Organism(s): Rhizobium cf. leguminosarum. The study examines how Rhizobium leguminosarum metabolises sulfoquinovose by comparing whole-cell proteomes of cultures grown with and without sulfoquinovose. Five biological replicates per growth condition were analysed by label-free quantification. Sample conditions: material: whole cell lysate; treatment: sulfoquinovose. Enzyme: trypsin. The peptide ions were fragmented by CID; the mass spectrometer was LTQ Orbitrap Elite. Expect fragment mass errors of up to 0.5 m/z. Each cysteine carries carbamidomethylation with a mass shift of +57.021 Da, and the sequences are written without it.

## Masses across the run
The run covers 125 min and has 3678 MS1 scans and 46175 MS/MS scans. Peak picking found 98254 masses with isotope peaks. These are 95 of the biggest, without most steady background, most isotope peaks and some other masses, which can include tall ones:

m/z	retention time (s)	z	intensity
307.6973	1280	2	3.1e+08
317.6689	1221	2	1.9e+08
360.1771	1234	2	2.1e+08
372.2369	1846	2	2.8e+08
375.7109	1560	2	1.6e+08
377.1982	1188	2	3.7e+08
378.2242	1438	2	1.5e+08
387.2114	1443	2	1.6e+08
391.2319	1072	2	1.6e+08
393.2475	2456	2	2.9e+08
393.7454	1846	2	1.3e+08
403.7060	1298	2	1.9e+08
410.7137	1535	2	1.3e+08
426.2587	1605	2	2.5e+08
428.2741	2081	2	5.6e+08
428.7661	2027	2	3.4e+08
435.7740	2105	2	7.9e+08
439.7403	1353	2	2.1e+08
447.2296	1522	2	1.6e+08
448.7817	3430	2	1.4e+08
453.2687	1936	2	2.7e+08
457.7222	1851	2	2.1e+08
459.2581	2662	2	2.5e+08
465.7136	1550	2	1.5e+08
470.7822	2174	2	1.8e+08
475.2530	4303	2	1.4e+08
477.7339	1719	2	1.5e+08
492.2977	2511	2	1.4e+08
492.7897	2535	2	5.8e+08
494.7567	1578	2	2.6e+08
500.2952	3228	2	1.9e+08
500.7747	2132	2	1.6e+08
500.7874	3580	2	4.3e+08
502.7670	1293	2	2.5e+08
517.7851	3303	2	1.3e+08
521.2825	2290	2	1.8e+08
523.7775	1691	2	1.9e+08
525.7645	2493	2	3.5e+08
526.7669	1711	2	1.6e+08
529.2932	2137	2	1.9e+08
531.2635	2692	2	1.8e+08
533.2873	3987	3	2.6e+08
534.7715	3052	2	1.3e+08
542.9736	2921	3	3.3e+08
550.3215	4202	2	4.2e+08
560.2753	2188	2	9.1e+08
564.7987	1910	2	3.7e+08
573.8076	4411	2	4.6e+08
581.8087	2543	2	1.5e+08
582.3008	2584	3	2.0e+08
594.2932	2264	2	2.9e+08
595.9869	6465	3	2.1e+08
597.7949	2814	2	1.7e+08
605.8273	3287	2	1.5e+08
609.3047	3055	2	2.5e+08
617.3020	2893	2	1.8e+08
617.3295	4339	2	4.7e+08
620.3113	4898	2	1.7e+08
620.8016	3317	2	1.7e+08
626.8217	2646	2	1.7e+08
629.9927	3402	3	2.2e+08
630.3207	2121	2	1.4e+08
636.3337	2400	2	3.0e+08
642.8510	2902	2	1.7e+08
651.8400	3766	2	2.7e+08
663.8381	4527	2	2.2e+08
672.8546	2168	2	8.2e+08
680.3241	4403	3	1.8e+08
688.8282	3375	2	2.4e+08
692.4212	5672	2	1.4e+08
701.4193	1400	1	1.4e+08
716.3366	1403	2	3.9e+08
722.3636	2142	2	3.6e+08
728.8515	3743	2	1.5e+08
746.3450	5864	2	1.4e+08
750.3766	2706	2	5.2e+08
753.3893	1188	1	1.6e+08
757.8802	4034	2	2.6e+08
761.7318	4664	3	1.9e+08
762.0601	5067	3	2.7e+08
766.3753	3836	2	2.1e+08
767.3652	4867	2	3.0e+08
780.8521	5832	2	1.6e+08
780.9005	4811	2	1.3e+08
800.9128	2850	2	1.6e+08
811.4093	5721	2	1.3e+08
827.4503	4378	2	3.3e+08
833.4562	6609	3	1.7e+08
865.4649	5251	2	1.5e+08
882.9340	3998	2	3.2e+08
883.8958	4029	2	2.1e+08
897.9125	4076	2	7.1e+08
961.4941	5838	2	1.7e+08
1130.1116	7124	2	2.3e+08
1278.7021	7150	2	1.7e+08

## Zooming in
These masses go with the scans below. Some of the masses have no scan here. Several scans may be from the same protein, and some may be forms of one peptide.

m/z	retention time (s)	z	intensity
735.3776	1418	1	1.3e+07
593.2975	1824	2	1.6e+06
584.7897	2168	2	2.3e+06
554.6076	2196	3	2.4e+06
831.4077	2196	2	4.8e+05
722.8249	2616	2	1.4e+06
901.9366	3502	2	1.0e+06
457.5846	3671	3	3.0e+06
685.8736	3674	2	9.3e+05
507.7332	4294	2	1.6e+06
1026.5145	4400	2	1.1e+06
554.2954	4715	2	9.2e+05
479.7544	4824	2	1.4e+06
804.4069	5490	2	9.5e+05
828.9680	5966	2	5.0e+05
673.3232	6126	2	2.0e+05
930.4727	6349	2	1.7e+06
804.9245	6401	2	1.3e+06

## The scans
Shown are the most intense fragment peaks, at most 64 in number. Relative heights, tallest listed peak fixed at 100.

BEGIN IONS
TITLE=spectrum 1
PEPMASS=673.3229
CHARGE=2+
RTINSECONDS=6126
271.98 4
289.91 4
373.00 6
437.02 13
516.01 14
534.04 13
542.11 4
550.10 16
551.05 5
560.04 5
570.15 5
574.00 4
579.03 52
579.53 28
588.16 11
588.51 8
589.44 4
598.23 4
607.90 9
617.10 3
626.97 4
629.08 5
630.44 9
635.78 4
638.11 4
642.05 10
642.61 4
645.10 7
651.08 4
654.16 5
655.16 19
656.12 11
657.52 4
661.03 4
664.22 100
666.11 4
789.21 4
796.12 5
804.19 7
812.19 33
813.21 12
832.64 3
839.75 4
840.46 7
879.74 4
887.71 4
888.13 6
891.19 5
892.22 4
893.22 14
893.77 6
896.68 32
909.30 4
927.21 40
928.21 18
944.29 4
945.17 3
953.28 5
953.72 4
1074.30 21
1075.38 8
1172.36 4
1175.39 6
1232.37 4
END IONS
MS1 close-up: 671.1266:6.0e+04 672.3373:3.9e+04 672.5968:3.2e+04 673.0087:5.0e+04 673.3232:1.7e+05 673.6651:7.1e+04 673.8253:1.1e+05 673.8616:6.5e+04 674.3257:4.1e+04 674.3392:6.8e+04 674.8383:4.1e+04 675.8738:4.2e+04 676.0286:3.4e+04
ID: LGTFDFDLFDR
P(correct): 0.99
Protein: Beta-galactosidase (GUK36_07885, A0A444IAJ5, Rhizobium leguminosarum)
Fragment assignments: y2 = 289.91, y3 = 437.02, b5-H2O = 516.01, b5 = 534.04, y4 = 550.10, y4 M+1 = 551.05, y9-H2O^2+ = 579.03, y9^2+ = 588.16, parent-H2O^2+ = 664.22, b7 = 796.12, y6 = 812.19, y6 M+1 = 813.21, b8-H2O = 891.19, y7 = 927.21, y7 M+1 = 928.21, y8 = 1074.30, y8 M+1 = 1075.38, y9 = 1175.39, y10 = 1232.37

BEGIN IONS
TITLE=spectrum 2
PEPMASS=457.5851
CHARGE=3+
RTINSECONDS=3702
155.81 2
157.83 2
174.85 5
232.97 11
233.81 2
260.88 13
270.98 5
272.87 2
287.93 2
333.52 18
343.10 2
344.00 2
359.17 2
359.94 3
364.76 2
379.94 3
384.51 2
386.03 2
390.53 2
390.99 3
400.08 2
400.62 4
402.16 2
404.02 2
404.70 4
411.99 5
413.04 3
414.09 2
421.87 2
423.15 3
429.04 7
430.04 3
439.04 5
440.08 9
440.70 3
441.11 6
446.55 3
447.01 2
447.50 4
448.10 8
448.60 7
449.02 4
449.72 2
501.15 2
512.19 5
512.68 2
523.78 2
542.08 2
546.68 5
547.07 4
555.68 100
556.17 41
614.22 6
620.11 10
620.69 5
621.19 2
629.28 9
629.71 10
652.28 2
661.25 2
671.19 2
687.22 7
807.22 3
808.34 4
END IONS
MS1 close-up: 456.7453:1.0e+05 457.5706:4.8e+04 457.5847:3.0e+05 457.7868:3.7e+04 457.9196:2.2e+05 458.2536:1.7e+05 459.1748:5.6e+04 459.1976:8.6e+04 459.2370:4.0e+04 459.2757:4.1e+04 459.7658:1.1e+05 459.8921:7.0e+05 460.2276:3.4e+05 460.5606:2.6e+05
ID: IFSIEDIHQIR
P(correct): 0.95
Protein: Plasmid partitioning protein RepA (A4U53_34950, A0A179BAW2, Rhizobium leguminosarum)
Fragment assignments: a2 = 232.97, y5^2+ = 333.52, y9^2+ = 555.68, y10^2+ = 629.71

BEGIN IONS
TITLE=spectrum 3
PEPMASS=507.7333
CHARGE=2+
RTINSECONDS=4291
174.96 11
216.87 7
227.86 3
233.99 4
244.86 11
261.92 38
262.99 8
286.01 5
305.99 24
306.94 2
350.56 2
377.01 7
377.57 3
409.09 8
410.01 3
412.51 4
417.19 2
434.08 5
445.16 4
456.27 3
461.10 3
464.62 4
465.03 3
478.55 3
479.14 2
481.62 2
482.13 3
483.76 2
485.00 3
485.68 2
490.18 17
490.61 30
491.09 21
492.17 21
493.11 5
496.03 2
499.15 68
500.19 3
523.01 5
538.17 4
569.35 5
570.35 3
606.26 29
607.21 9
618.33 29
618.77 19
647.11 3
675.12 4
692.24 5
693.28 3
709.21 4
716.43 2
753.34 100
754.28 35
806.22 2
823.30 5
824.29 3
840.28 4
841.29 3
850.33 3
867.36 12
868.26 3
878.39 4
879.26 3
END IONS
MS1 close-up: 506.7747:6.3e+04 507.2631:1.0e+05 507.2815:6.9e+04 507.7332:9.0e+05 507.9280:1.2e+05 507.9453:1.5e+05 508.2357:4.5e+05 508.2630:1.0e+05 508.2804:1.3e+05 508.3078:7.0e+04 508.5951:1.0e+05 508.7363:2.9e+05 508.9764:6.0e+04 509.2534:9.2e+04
ID: FNFNWMR
P(correct): 0.99
Protein: Plasmid partitioning protein RepA (A4U53_34950, A0A179BAW2, Rhizobium leguminosarum)
Fragment assignments: y1 = 174.96, a2 = 233.99, b2-NH3 = 244.86, b2 = 261.92, y2 = 305.99, b3 = 409.09, b3 M+1 = 410.01, y3 = 492.17, y3 M+1 = 493.11, b4 = 523.01, y4 = 606.26, y4 M+1 = 607.21, b5-NH3 = 692.24, b5-NH3 M+1 = 693.28, b5 = 709.21, y5 = 753.34, y5 M+1 = 754.28, b6-NH3 = 823.30, b6-NH3 M+1 = 824.29, b6 = 840.28, b6 M+1 = 841.29, y6-NH3 = 850.33, y6 = 867.36, y6 M+1 = 868.26

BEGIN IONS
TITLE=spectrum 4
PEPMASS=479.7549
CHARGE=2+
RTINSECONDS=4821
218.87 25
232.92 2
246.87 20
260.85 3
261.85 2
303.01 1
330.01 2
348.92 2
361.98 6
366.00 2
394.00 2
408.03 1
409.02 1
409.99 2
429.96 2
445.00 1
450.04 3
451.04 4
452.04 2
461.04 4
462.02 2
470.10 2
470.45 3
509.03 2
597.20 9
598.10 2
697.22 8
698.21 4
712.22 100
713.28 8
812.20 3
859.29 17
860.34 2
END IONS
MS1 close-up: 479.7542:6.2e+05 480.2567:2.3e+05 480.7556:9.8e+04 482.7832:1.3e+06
ID: VFDFFGVK
P(correct): 0.99
Protein: SgcQ protein (A4A59_32360, A0A154I9J2, Rhizobium leguminosarum)
Fragment assignments: a2 = 218.87, b2 = 246.87, y3 = 303.01, b3 = 361.98, y4 = 450.04, b4 = 509.03, y5 = 597.20, y5 M+1 = 598.10, y6 = 712.22, b7 = 812.20, y7 = 859.29, y7 M+1 = 860.34

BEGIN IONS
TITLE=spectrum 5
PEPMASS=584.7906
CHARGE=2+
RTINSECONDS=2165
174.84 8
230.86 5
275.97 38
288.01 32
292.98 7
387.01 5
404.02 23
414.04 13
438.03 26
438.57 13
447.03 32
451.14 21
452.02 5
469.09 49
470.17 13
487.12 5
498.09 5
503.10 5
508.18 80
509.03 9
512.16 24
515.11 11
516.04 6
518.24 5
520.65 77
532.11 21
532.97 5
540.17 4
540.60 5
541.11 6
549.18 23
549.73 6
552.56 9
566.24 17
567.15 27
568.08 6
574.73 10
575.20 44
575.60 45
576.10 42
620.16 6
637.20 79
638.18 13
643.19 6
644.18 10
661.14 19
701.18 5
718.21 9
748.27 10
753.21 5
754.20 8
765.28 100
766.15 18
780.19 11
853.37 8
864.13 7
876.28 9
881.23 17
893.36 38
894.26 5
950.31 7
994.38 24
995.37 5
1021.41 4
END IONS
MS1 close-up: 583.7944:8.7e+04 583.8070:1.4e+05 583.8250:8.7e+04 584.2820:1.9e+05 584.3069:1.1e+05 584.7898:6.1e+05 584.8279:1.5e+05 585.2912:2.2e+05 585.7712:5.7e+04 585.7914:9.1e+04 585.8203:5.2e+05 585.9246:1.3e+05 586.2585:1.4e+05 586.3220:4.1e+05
ID: AGFQQEGYLR
P(correct): 0.99
Protein: GCN5 family acetyltransferase (A4A59_33150, A0A154I911, Rhizobium leguminosarum)
Fragment assignments: b3 = 275.97, y2 = 288.01, b4-NH3 = 387.01, b4 = 404.02, y7^2+ = 447.03, y3 = 451.14, y3 M+1 = 452.02, y4 = 508.18, y4 M+1 = 509.03, b5-NH3 = 515.11, y8^2+ = 520.65, b5 = 532.11, b5 M+1 = 532.97, y9-H2O^2+ = 540.17, y9^2+ = 549.18, parent-H2O^2+ = 575.60, y5-NH3 = 620.16, y5 = 637.20, y5 M+1 = 638.18, b6-H2O = 643.19, b6-NH3 = 644.18, b6 = 661.14, b7-NH3 = 701.18, b7 = 718.21, y6-NH3 = 748.27, y6 = 765.28, y6 M+1 = 766.15, b8-NH3 = 864.13, y7-NH3 = 876.28, b8 = 881.23, y7 = 893.36, y7 M+1 = 894.26, b9 = 994.38, b9 M+1 = 995.37

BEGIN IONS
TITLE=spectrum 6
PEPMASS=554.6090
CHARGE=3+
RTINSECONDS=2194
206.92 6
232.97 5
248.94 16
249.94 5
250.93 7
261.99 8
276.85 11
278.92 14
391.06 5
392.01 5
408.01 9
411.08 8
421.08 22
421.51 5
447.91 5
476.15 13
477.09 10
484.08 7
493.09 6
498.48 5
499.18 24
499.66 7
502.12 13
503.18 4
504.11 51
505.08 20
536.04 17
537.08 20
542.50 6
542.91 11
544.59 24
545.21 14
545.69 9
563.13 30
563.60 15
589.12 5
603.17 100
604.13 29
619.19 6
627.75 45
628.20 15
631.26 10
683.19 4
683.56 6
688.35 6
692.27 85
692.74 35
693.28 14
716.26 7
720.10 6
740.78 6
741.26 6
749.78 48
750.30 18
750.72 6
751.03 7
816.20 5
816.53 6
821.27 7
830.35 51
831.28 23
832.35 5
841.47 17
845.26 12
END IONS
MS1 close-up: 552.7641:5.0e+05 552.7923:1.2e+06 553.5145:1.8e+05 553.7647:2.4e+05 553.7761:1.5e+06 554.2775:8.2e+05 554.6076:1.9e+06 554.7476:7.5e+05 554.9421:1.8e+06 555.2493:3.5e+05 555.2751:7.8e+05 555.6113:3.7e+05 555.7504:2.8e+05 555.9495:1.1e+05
ID: YDEEQRPIEEVVR
P(correct): 0.99
Protein: Plasmid partitioning protein RepA (A4U53_34950, A0A179BAW2, Rhizobium leguminosarum)
Fragment assignments: b2 = 278.92, b3 = 408.01, b6^2+ = 411.08, y7^2+ = 421.08, y8^2+ = 499.18, y4 = 502.12, y4 M+1 = 503.18, b4 = 537.08, y9^2+ = 563.13, y10^2+ = 627.75, y5 = 631.26, y11^2+ = 692.27, y12^2+ = 749.78, b6 = 821.27, y7 = 841.47

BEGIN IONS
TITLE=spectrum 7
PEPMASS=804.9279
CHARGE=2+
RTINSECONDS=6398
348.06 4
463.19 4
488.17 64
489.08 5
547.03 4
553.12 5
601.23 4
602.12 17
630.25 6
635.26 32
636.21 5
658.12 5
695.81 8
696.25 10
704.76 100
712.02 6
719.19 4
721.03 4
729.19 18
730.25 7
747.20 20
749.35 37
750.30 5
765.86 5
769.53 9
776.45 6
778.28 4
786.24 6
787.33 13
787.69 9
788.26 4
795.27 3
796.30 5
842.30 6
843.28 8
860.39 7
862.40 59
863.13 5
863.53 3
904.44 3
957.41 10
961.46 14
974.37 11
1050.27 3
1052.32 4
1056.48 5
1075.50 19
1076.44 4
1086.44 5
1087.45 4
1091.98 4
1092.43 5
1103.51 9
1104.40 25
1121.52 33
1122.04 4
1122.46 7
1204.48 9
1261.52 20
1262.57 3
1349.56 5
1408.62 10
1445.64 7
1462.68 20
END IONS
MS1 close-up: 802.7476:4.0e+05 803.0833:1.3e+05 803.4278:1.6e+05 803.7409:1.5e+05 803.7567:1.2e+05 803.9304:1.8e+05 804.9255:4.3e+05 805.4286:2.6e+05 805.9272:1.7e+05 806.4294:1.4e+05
ID: SIFGENVLNFPMLK
P(correct): 0.99
Protein: Plasmid partitioning protein RepA (A4U53_34950, A0A179BAW2, Rhizobium leguminosarum)
Fragment assignments: b3 = 348.06, y4 = 488.17, y4 M+1 = 489.08, b6-H2O = 630.25, y5 = 635.26, y5 M+1 = 636.21, y12-H2O^2+ = 695.81, y12^2+ = 704.76, b7-H2O = 729.19, b7 = 747.20, y6 = 749.35, y6 M+1 = 750.30, b8-H2O = 842.30, b8-NH3 = 843.28, b8 = 860.39, y7 = 862.40, b9-NH3 = 957.41, y8 = 961.46, b9 = 974.37, y9 = 1075.50, y9 M+1 = 1076.44, b10-H2O = 1103.51, b10-NH3 = 1104.40, b10 = 1121.52, y10 = 1204.48, y11 = 1261.52, y11 M+1 = 1262.57, b12 = 1349.56, y12 = 1408.62, b13-NH3 = 1445.64, b13 = 1462.68

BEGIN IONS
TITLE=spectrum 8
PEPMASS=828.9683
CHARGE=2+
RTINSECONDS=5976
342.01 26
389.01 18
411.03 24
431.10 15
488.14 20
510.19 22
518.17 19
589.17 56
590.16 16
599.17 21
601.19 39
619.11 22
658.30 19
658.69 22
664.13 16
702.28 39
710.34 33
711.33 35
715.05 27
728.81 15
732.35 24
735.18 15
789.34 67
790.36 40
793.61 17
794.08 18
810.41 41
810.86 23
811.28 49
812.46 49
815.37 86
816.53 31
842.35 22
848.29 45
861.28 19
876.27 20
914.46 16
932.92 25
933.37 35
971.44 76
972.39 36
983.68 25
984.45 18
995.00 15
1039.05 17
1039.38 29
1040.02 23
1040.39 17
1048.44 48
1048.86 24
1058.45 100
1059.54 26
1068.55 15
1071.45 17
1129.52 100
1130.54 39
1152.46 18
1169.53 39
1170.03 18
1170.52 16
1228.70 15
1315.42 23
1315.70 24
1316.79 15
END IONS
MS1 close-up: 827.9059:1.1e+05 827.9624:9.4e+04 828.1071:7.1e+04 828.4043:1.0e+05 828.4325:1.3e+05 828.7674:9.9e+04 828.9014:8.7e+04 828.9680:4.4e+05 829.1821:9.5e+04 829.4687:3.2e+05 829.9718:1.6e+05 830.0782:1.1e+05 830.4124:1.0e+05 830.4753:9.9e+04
ID: DILSVASGVIIGTHFK
P(correct): 0.99
Protein: SgcQ protein (A4A59_32360, A0A154I9J2, Rhizobium leguminosarum)
Fragment assignments: b3 = 342.01, b4-H2O = 411.03, y3 = 431.10, b5-H2O = 510.19, y5 = 589.17, y5 M+1 = 590.16, b6 = 599.17, a7 or y13^2+ = 658.30, y6 = 702.28, y14^2+ = 715.05, y7 = 815.37, y7 M+1 = 816.53, b9 = 842.35, y8 = 914.46, y9 = 971.44, y9 M+1 = 972.39, y10 = 1058.45, y10 M+1 = 1059.54, b11 = 1068.55, y11 = 1129.52, y11 M+1 = 1130.54, y12 = 1228.70, y13 = 1315.70, y13 M+1 = 1316.79

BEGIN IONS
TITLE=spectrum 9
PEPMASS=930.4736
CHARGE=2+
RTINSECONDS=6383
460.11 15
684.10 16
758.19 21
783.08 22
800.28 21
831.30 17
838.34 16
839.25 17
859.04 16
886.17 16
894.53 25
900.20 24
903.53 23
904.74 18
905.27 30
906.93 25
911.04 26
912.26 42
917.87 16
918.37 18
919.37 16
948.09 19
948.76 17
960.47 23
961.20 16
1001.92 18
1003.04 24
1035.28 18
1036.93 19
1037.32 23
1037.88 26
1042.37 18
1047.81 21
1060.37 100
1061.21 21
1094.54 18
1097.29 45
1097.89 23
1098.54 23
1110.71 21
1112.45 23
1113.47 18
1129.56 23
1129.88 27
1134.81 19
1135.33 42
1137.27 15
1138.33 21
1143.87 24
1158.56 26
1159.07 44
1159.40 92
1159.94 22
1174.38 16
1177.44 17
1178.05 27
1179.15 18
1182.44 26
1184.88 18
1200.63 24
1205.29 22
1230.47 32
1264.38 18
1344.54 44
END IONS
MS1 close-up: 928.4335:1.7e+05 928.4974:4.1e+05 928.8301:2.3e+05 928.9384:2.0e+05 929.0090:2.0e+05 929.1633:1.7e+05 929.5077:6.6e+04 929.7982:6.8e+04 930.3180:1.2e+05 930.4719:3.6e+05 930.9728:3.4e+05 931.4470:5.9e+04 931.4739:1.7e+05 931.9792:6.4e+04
ID: ALEAMNAVNDEIESLIK
P(correct): 0.99
Protein: Plasmid partitioning protein RepA (A4U53_34950, A0A179BAW2, Rhizobium leguminosarum)
Fragment assignments: y4 = 460.11, b7-NH3 = 684.10, b8 = 800.28, y7 = 831.30, y15^2+ = 838.34, y9-H2O = 1042.37, y9 = 1060.37, y9 M+1 = 1061.21, y10 = 1159.40, y11 = 1230.47, y12 = 1344.54

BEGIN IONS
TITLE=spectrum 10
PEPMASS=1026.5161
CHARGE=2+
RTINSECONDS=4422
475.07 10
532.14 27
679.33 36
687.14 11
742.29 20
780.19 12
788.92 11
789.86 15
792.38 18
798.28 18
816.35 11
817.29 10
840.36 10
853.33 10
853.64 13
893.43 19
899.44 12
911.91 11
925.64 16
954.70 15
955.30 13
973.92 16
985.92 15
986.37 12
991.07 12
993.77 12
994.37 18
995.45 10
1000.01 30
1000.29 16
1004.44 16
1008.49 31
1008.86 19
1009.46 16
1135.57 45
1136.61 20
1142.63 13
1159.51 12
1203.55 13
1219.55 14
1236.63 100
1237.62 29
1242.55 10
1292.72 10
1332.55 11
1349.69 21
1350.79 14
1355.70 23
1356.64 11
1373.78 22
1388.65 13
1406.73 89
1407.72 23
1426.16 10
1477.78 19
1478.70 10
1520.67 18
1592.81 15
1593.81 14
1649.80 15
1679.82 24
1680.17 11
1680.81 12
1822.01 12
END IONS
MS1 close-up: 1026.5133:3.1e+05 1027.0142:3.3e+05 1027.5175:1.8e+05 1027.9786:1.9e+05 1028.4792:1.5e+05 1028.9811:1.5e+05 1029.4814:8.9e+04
ID: TTAVSDAGLTNQTLFEVER
P(correct): 0.99
Protein: Plasmid partitioning protein RepA (A4U53_34950, A0A179BAW2, Rhizobium leguminosarum)
Fragment assignments: y4 = 532.14, y5 = 679.33, y6 = 792.38, b9 = 816.35, y15^2+ = 840.36, y7 = 893.43, b10-H2O = 899.44, y17^2+ = 925.64, y9 = 1135.57, y9 M+1 = 1136.61, b12 = 1159.51, y10-NH3 = 1219.55, y10 = 1236.63, y10 M+1 = 1237.62, b13-H2O = 1242.55, y11 = 1349.69, y11 M+1 = 1350.79, b14-H2O = 1355.70, b14 = 1373.78, y12 = 1406.73, y12 M+1 = 1407.72, y13 = 1477.78, y13 M+1 = 1478.70, b15 = 1520.67, y14 = 1592.81, y14 M+1 = 1593.81, b16 = 1649.80, y15 = 1679.82

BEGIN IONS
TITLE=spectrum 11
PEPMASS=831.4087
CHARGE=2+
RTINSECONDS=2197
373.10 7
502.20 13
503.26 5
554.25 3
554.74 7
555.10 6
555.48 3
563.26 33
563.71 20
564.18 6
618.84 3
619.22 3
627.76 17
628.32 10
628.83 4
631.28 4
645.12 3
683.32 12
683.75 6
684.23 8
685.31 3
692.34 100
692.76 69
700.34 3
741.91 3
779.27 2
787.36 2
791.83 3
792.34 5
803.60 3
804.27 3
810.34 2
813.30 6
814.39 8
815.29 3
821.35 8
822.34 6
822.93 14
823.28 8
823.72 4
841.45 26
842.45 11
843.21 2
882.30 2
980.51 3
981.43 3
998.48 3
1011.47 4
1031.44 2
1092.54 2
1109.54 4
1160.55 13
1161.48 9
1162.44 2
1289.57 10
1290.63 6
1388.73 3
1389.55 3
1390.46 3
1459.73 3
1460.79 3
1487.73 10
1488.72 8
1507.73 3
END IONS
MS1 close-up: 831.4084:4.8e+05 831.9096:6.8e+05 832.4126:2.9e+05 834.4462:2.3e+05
The same neutral mass as scan 6, in a different charge state and at about the same time. Recurring here: scan 6's b6, y4, y5, y7, y9^2+, y10^2+ and y11^2+.
ID: YDEEQRPIEEVVR
P(correct): 0.99
Protein: Plasmid partitioning protein RepA (A4U53_34950, A0A179BAW2, Rhizobium leguminosarum)
Fragment assignments: y4 = 502.20, y4 M+1 = 503.26, y9^2+ = 563.26, y10^2+ = 627.76, y5 = 631.28, y11-H2O^2+ = 683.32, y11^2+ = 692.34, b6-NH3 = 804.27, b6 = 821.35, b6 M+1 = 822.34, y7 = 841.45, y7 M+1 = 842.45, y8-NH3 = 980.51, b8 = 1031.44, b9 = 1160.55, b9 M+1 = 1161.48, b10 = 1289.57, b10 M+1 = 1290.63, b11 = 1388.73, b11 M+1 = 1389.55, a12 = 1459.73, b12 = 1487.73, b12 M+1 = 1488.72

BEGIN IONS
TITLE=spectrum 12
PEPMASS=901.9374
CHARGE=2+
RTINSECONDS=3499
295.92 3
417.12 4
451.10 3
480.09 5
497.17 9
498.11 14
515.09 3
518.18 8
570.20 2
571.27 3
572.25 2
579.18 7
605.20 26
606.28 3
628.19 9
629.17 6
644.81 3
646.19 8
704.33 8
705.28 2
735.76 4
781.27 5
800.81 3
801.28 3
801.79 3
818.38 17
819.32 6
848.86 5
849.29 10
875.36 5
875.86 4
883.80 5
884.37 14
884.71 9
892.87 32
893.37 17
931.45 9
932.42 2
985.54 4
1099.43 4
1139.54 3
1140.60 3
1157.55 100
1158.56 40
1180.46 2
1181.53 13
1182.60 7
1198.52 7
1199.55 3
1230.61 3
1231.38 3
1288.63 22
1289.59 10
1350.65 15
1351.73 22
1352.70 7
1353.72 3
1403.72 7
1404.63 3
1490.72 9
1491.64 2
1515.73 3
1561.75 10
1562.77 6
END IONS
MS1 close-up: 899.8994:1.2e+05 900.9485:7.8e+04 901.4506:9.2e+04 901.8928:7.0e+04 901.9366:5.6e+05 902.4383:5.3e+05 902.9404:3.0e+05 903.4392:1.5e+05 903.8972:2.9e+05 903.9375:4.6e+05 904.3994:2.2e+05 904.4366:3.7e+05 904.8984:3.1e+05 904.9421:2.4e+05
ID: QIASDMPELNVSTGAGGR
P(correct): 0.99
Protein: Plasmid partitioning protein RepA (A4U53_34950, A0A179BAW2, Rhizobium leguminosarum)
Fragment assignments: y5 = 417.12, b5-H2O = 497.17, b5-NH3 = 498.11, b5 = 515.09, y6 = 518.18, y12^2+ = 579.18, y7 = 605.20, y7 M+1 = 606.28, b6-H2O = 628.19, y13^2+ = 644.81, b6 = 646.19, y8 = 704.33, y8 M+1 = 705.28, y16^2+ = 781.27, y9-NH3 = 801.28, y9 = 818.38, y9 M+1 = 819.32, parent-H2O^2+ = 892.87, y10 = 931.45, y10 M+1 = 932.42, b9 = 985.54, b10 = 1099.43, y12-H2O = 1139.54, y12-NH3 = 1140.60, y12 = 1157.55, y12 M+1 = 1158.56, b11-H2O = 1180.46, b11-NH3 = 1181.53, b11-NH3 M+1 = 1182.60, b11 = 1198.52, b11 M+1 = 1199.55, y13 = 1288.63, y13 M+1 = 1289.59, y14 = 1403.72, y14 M+1 = 1404.63, y15 = 1490.72, y15 M+1 = 1491.64, y16 = 1561.75, y16 M+1 = 1562.77

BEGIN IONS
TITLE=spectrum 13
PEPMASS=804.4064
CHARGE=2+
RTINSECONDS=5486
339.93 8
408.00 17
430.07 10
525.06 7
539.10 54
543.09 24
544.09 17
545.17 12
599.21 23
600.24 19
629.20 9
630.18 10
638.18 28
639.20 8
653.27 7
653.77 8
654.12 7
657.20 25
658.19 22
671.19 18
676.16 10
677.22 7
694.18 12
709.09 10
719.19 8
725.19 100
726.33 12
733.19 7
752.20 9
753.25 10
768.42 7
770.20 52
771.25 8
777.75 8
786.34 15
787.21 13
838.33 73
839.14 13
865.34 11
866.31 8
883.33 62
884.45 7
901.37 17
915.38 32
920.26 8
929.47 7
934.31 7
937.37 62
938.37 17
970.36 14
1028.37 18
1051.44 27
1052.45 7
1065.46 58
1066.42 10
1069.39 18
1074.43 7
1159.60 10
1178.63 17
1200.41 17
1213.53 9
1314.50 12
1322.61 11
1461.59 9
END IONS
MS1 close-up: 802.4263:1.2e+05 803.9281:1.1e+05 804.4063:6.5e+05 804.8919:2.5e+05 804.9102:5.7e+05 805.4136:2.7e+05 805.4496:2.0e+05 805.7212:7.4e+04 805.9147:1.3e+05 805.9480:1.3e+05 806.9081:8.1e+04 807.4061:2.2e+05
ID: DGEQLQVISVMNFK
P(correct): 0.99
Protein: Plasmid partitioning protein RepA (A4U53_34950, A0A179BAW2, Rhizobium leguminosarum)
Fragment assignments: y3 = 408.00, b4 = 430.07, b5-H2O = 525.06, y4 = 539.10, b5 = 543.09, y5 = 638.18, y5 M+1 = 639.20, b6-H2O = 653.27, y11^2+ = 653.77, b6 = 671.19, y6 = 725.19, y6 M+1 = 726.33, b7-H2O = 752.20, b7-NH3 = 753.25, b7 = 770.20, b7 M+1 = 771.25, y7 = 838.33, y7 M+1 = 839.14, b8-H2O = 865.34, b8 = 883.33, b8 M+1 = 884.45, y8-NH3 = 920.26, y8 = 937.37, y8 M+1 = 938.37, b9 = 970.36, b10-H2O = 1051.44, y9 = 1065.46, y9 M+1 = 1066.42, b10 = 1069.39, y10 = 1178.63, b11 = 1200.41, b12 = 1314.50, b13 = 1461.59

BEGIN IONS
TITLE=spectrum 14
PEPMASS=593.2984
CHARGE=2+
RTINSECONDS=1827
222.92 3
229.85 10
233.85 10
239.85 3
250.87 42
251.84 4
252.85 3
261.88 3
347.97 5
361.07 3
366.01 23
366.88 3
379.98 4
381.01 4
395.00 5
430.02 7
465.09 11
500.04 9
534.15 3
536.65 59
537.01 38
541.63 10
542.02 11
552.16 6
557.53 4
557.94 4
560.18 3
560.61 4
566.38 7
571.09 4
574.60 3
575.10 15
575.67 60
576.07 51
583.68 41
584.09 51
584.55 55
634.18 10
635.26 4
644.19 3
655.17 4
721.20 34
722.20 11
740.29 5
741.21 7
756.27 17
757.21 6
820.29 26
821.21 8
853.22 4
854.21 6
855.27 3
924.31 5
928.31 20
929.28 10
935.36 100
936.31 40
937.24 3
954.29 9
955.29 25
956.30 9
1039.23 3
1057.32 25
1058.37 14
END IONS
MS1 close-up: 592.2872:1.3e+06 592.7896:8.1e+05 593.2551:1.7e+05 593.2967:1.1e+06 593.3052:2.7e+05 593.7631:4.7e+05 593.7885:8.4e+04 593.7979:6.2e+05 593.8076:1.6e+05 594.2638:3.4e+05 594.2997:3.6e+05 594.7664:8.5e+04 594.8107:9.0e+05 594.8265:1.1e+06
ID: KEGDTLFYGR
P(correct): 0.99
Protein: Plasmid partitioning protein RepA (A4U53_34950, A0A179BAW2, Rhizobium leguminosarum)
Fragment assignments: a2 = 229.85, y3 = 395.00, b4 = 430.02, y8^2+ = 465.09, y4 = 542.02, parent-H2O^2+ = 584.55, b6 = 644.19, y5 = 655.17, y6 = 756.27, y6 M+1 = 757.21, y7-H2O = 853.22, y7-NH3 = 854.21, y7-NH3 M+1 = 855.27, y8 = 928.31, y8 M+1 = 929.28, b8 = 954.29, y9-H2O = 1039.23, y9 = 1057.32, y9 M+1 = 1058.37

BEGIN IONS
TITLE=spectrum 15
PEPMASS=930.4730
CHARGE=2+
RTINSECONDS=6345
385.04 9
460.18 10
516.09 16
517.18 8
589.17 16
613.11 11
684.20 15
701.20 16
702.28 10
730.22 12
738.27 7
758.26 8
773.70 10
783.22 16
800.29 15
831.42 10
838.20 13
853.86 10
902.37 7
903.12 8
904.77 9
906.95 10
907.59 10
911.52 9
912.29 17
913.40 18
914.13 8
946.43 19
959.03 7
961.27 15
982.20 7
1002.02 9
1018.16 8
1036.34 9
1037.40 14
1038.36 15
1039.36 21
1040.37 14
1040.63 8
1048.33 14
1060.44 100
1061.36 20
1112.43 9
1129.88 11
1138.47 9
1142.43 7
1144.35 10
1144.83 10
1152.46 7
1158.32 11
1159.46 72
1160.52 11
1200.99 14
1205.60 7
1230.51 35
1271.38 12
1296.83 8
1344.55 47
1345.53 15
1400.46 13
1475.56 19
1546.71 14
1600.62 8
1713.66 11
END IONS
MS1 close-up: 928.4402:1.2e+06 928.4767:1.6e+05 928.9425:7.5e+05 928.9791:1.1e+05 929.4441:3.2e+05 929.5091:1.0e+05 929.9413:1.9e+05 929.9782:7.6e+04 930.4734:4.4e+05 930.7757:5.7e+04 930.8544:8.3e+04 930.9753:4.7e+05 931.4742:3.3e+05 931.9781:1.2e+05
The same precursor as scan 9. The peaks in common include scan 9's b8, y4, y7, y9, y10, y11, y12 and y15^2+.
ID: ALEAMNAVNDEIESLIK
P(correct): 0.99
Protein: Plasmid partitioning protein RepA (A4U53_34950, A0A179BAW2, Rhizobium leguminosarum)
Fragment assignments: b4 = 385.04, y4 = 460.18, b5 = 516.09, y5 = 589.17, b6-NH3 = 613.11, b7-NH3 = 684.20, b7 = 701.20, y6 = 702.28, y13^2+ = 738.27, y14^2+ = 773.70, b8-NH3 = 783.22, b8 = 800.29, y7 = 831.42, y15^2+ = 838.20, b9 = 914.13, y8 = 946.43, y9 = 1060.44, y9 M+1 = 1061.36, y10-NH3 = 1142.43, b11 = 1158.32, y10 = 1159.46, y10 M+1 = 1160.52, y11 = 1230.51, b12 = 1271.38, y12 = 1344.55, y12 M+1 = 1345.53, b13 = 1400.46, y13 = 1475.56, y14 = 1546.71, b15 = 1600.62, b16 = 1713.66

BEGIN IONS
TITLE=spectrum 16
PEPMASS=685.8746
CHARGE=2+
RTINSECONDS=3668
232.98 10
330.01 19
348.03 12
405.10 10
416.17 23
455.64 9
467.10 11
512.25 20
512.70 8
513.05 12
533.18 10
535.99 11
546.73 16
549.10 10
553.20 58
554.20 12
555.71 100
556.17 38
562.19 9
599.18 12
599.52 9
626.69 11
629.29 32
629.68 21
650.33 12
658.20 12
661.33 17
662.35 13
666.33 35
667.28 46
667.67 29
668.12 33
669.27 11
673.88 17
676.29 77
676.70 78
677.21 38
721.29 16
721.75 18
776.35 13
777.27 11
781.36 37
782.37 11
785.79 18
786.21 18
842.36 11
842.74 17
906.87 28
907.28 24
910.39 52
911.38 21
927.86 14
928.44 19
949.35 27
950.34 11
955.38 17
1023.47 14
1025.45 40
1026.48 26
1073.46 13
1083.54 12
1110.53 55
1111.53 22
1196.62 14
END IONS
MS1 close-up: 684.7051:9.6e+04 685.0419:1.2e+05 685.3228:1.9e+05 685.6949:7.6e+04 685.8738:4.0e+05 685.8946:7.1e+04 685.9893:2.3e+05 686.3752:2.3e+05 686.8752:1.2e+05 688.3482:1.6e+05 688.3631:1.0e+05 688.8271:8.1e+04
ID: IFSIEDIHQIR
P(correct): 0.99
Protein: Plasmid partitioning protein RepA (A4U53_34950, A0A179BAW2, Rhizobium leguminosarum)
Fragment assignments: b3-H2O = 330.01, b3 = 348.03, y3 = 416.17, y7^2+ = 455.64, y8^2+ = 512.25, y4 = 553.20, y4 M+1 = 554.20, y9^2+ = 555.71, y10^2+ = 629.29, y5 = 666.33, parent-H2O^2+ = 676.70, y6 = 781.36, y6 M+1 = 782.37, y7 = 910.39, y7 M+1 = 911.38, b8 = 955.38, y8 = 1023.47, b9 = 1083.54, y9 = 1110.53, y9 M+1 = 1111.53, b10 = 1196.62

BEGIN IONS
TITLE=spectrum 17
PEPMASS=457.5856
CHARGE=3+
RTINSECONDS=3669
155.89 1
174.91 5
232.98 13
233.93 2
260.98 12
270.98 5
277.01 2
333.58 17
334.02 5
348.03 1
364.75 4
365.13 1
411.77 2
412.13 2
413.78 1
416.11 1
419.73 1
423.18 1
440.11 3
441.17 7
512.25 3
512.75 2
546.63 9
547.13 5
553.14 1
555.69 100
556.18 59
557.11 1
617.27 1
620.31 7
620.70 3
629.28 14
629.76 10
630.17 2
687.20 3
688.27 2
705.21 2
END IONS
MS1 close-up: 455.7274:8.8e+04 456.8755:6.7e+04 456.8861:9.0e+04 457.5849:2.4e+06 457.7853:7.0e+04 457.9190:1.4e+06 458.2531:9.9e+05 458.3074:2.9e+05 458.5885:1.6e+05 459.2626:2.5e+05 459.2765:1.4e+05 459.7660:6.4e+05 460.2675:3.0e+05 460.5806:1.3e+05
The same neutral mass as scan 16, at another charge and at about the same time. Recurring here: scan 16's y8^2+, y9^2+ and y10^2+.
ID: IFSIEDIHQIR
P(correct): 0.99
Protein: Plasmid partitioning protein RepA (A4U53_34950, A0A179BAW2, Rhizobium leguminosarum)
Fragment assignments: a2 = 232.98, b2 = 260.98, y5^2+ = 333.58, y8^2+ = 512.25, y9^2+ = 555.69, y10-H2O^2+ = 620.31, y10^2+ = 629.28

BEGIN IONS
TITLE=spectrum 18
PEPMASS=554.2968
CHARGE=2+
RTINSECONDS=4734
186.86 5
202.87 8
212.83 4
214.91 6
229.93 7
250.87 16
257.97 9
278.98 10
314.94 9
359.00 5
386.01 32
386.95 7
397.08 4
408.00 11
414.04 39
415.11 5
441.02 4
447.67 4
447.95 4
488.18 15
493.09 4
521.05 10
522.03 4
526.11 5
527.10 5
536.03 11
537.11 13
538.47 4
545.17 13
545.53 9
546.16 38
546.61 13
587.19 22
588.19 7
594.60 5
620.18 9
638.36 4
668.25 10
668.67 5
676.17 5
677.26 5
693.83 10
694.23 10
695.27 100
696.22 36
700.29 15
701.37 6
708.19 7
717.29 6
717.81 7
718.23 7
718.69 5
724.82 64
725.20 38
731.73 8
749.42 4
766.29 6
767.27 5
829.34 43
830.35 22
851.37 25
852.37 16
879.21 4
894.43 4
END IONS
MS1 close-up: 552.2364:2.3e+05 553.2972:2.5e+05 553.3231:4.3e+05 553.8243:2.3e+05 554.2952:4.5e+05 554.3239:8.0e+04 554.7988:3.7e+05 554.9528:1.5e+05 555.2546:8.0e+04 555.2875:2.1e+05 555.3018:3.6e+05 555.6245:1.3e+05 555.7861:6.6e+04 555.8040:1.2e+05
ID: FMEIVEALR
P(correct): 0.98
Protein: SgcQ protein (A4A59_32360, A0A154I9J2, Rhizobium leguminosarum)
Fragment assignments: a2 = 250.87, b2 = 278.98, y3 = 359.00, b3 = 408.00, y4 = 488.18, a4 = 493.09, b4 = 521.05, b4 M+1 = 522.03, parent-H2O^2+ = 545.17, parent-NH3^2+ = 546.16, y5 = 587.19, y5 M+1 = 588.19, b5 = 620.18, y6 = 700.29, y6 M+1 = 701.37, y7 = 829.34, y7 M+1 = 830.35

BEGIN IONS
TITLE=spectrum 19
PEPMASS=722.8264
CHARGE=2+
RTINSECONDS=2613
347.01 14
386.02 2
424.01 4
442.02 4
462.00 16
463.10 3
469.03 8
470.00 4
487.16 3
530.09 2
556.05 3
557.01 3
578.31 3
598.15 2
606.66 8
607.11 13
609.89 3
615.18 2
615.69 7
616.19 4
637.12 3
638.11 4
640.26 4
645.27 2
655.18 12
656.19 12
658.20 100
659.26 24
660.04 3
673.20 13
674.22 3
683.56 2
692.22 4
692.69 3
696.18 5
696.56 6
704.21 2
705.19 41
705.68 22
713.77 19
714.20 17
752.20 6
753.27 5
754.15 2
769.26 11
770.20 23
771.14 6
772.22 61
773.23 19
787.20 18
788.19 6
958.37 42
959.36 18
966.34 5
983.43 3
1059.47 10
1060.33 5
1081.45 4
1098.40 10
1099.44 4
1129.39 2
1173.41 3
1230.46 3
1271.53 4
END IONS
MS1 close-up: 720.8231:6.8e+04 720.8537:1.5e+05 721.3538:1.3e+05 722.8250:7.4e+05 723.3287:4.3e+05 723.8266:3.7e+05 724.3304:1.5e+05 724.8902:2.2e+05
ID: VDGNTWNPVDGDR
P(correct): 0.99
Protein: SgcQ protein (A4A59_32360, A0A154I9J2, Rhizobium leguminosarum)
Fragment assignments: y3 = 347.01, b4 = 386.02, y4 = 462.00, y4 M+1 = 463.10, b5-H2O = 469.03, b5 = 487.16, y11-H2O^2+ = 606.66, y11^2+ = 615.69, y6-H2O = 640.26, b6-H2O = 655.18, y6 = 658.20, y6 M+1 = 659.26, b6 = 673.20, b6 M+1 = 674.22, parent-H2O^2+ = 713.77, b7-H2O = 769.26, b7-NH3 = 770.20, b7-NH3 M+1 = 771.14, y7 = 772.22, y7 M+1 = 773.23, b7 = 787.20, b7 M+1 = 788.19, y8 = 958.37, y8 M+1 = 959.36, b9-NH3 = 966.34, b9 = 983.43, y9 = 1059.47, y9 M+1 = 1060.33, b10-NH3 = 1081.45, b10 = 1098.40, b10 M+1 = 1099.44, y10 = 1173.41, y11 = 1230.46

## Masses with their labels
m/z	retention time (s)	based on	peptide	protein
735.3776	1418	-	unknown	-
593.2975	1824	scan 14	KEGDTLFYGR	Plasmid partitioning protein RepA (A0A179BAW2)
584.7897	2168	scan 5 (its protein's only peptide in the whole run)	AGFQQEGYLR	GCN5 family acetyltransferase (A0A154I911) (rests on one peptide)
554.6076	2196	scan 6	YDEEQRPIEEVVR	Plasmid partitioning protein RepA (A0A179BAW2)
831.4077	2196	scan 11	YDEEQRPIEEVVR	Plasmid partitioning protein RepA (A0A179BAW2)
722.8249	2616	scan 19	VDGNTWNPVDGDR	SgcQ protein (A0A154I9J2)
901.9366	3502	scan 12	QIASDMPELNVSTGAGGR	Plasmid partitioning protein RepA (A0A179BAW2)
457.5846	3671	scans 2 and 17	IFSIEDIHQIR	Plasmid partitioning protein RepA (A0A179BAW2)
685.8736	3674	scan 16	IFSIEDIHQIR	Plasmid partitioning protein RepA (A0A179BAW2)
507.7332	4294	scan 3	FNFNWMR	Plasmid partitioning protein RepA (A0A179BAW2)
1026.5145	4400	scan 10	TTAVSDAGLTNQTLFEVER	Plasmid partitioning protein RepA (A0A179BAW2)
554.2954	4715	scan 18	FMEIVEALR	SgcQ protein (A0A154I9J2)
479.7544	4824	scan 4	VFDFFGVK	SgcQ protein (A0A154I9J2)
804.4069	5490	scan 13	DGEQLQVISVMNFK	Plasmid partitioning protein RepA (A0A179BAW2)
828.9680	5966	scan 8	DILSVASGVIIGTHFK	SgcQ protein (A0A154I9J2)
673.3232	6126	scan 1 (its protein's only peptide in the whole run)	LGTFDFDLFDR	Beta-galactosidase (A0A444IAJ5) (rests on one peptide)
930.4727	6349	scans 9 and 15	ALEAMNAVNDEIESLIK	Plasmid partitioning protein RepA (A0A179BAW2)
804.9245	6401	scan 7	SIFGENVLNFPMLK	Plasmid partitioning protein RepA (A0A179BAW2)

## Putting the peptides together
- Scans 2, 3, 6, 7, 9, 10, 11, 12, 13, 14, 15, 16 and 17: 9 peptides of Plasmid partitioning protein RepA (A4U53_34950, A0A179BAW2, Rhizobium leguminosarum). These scans cover residues 67-84, 86-96, 115-128, 186-198, 229-238, 310-316, 338-370 and 381-397 of its 404 residues.
- Scans 4, 8, 18 and 19: 4 peptides of SgcQ protein (A4A59_32360, A0A154I9J2, Rhizobium leguminosarum). These scans cover residues 2-9, 226-254 and 258-266 of its 266 residues.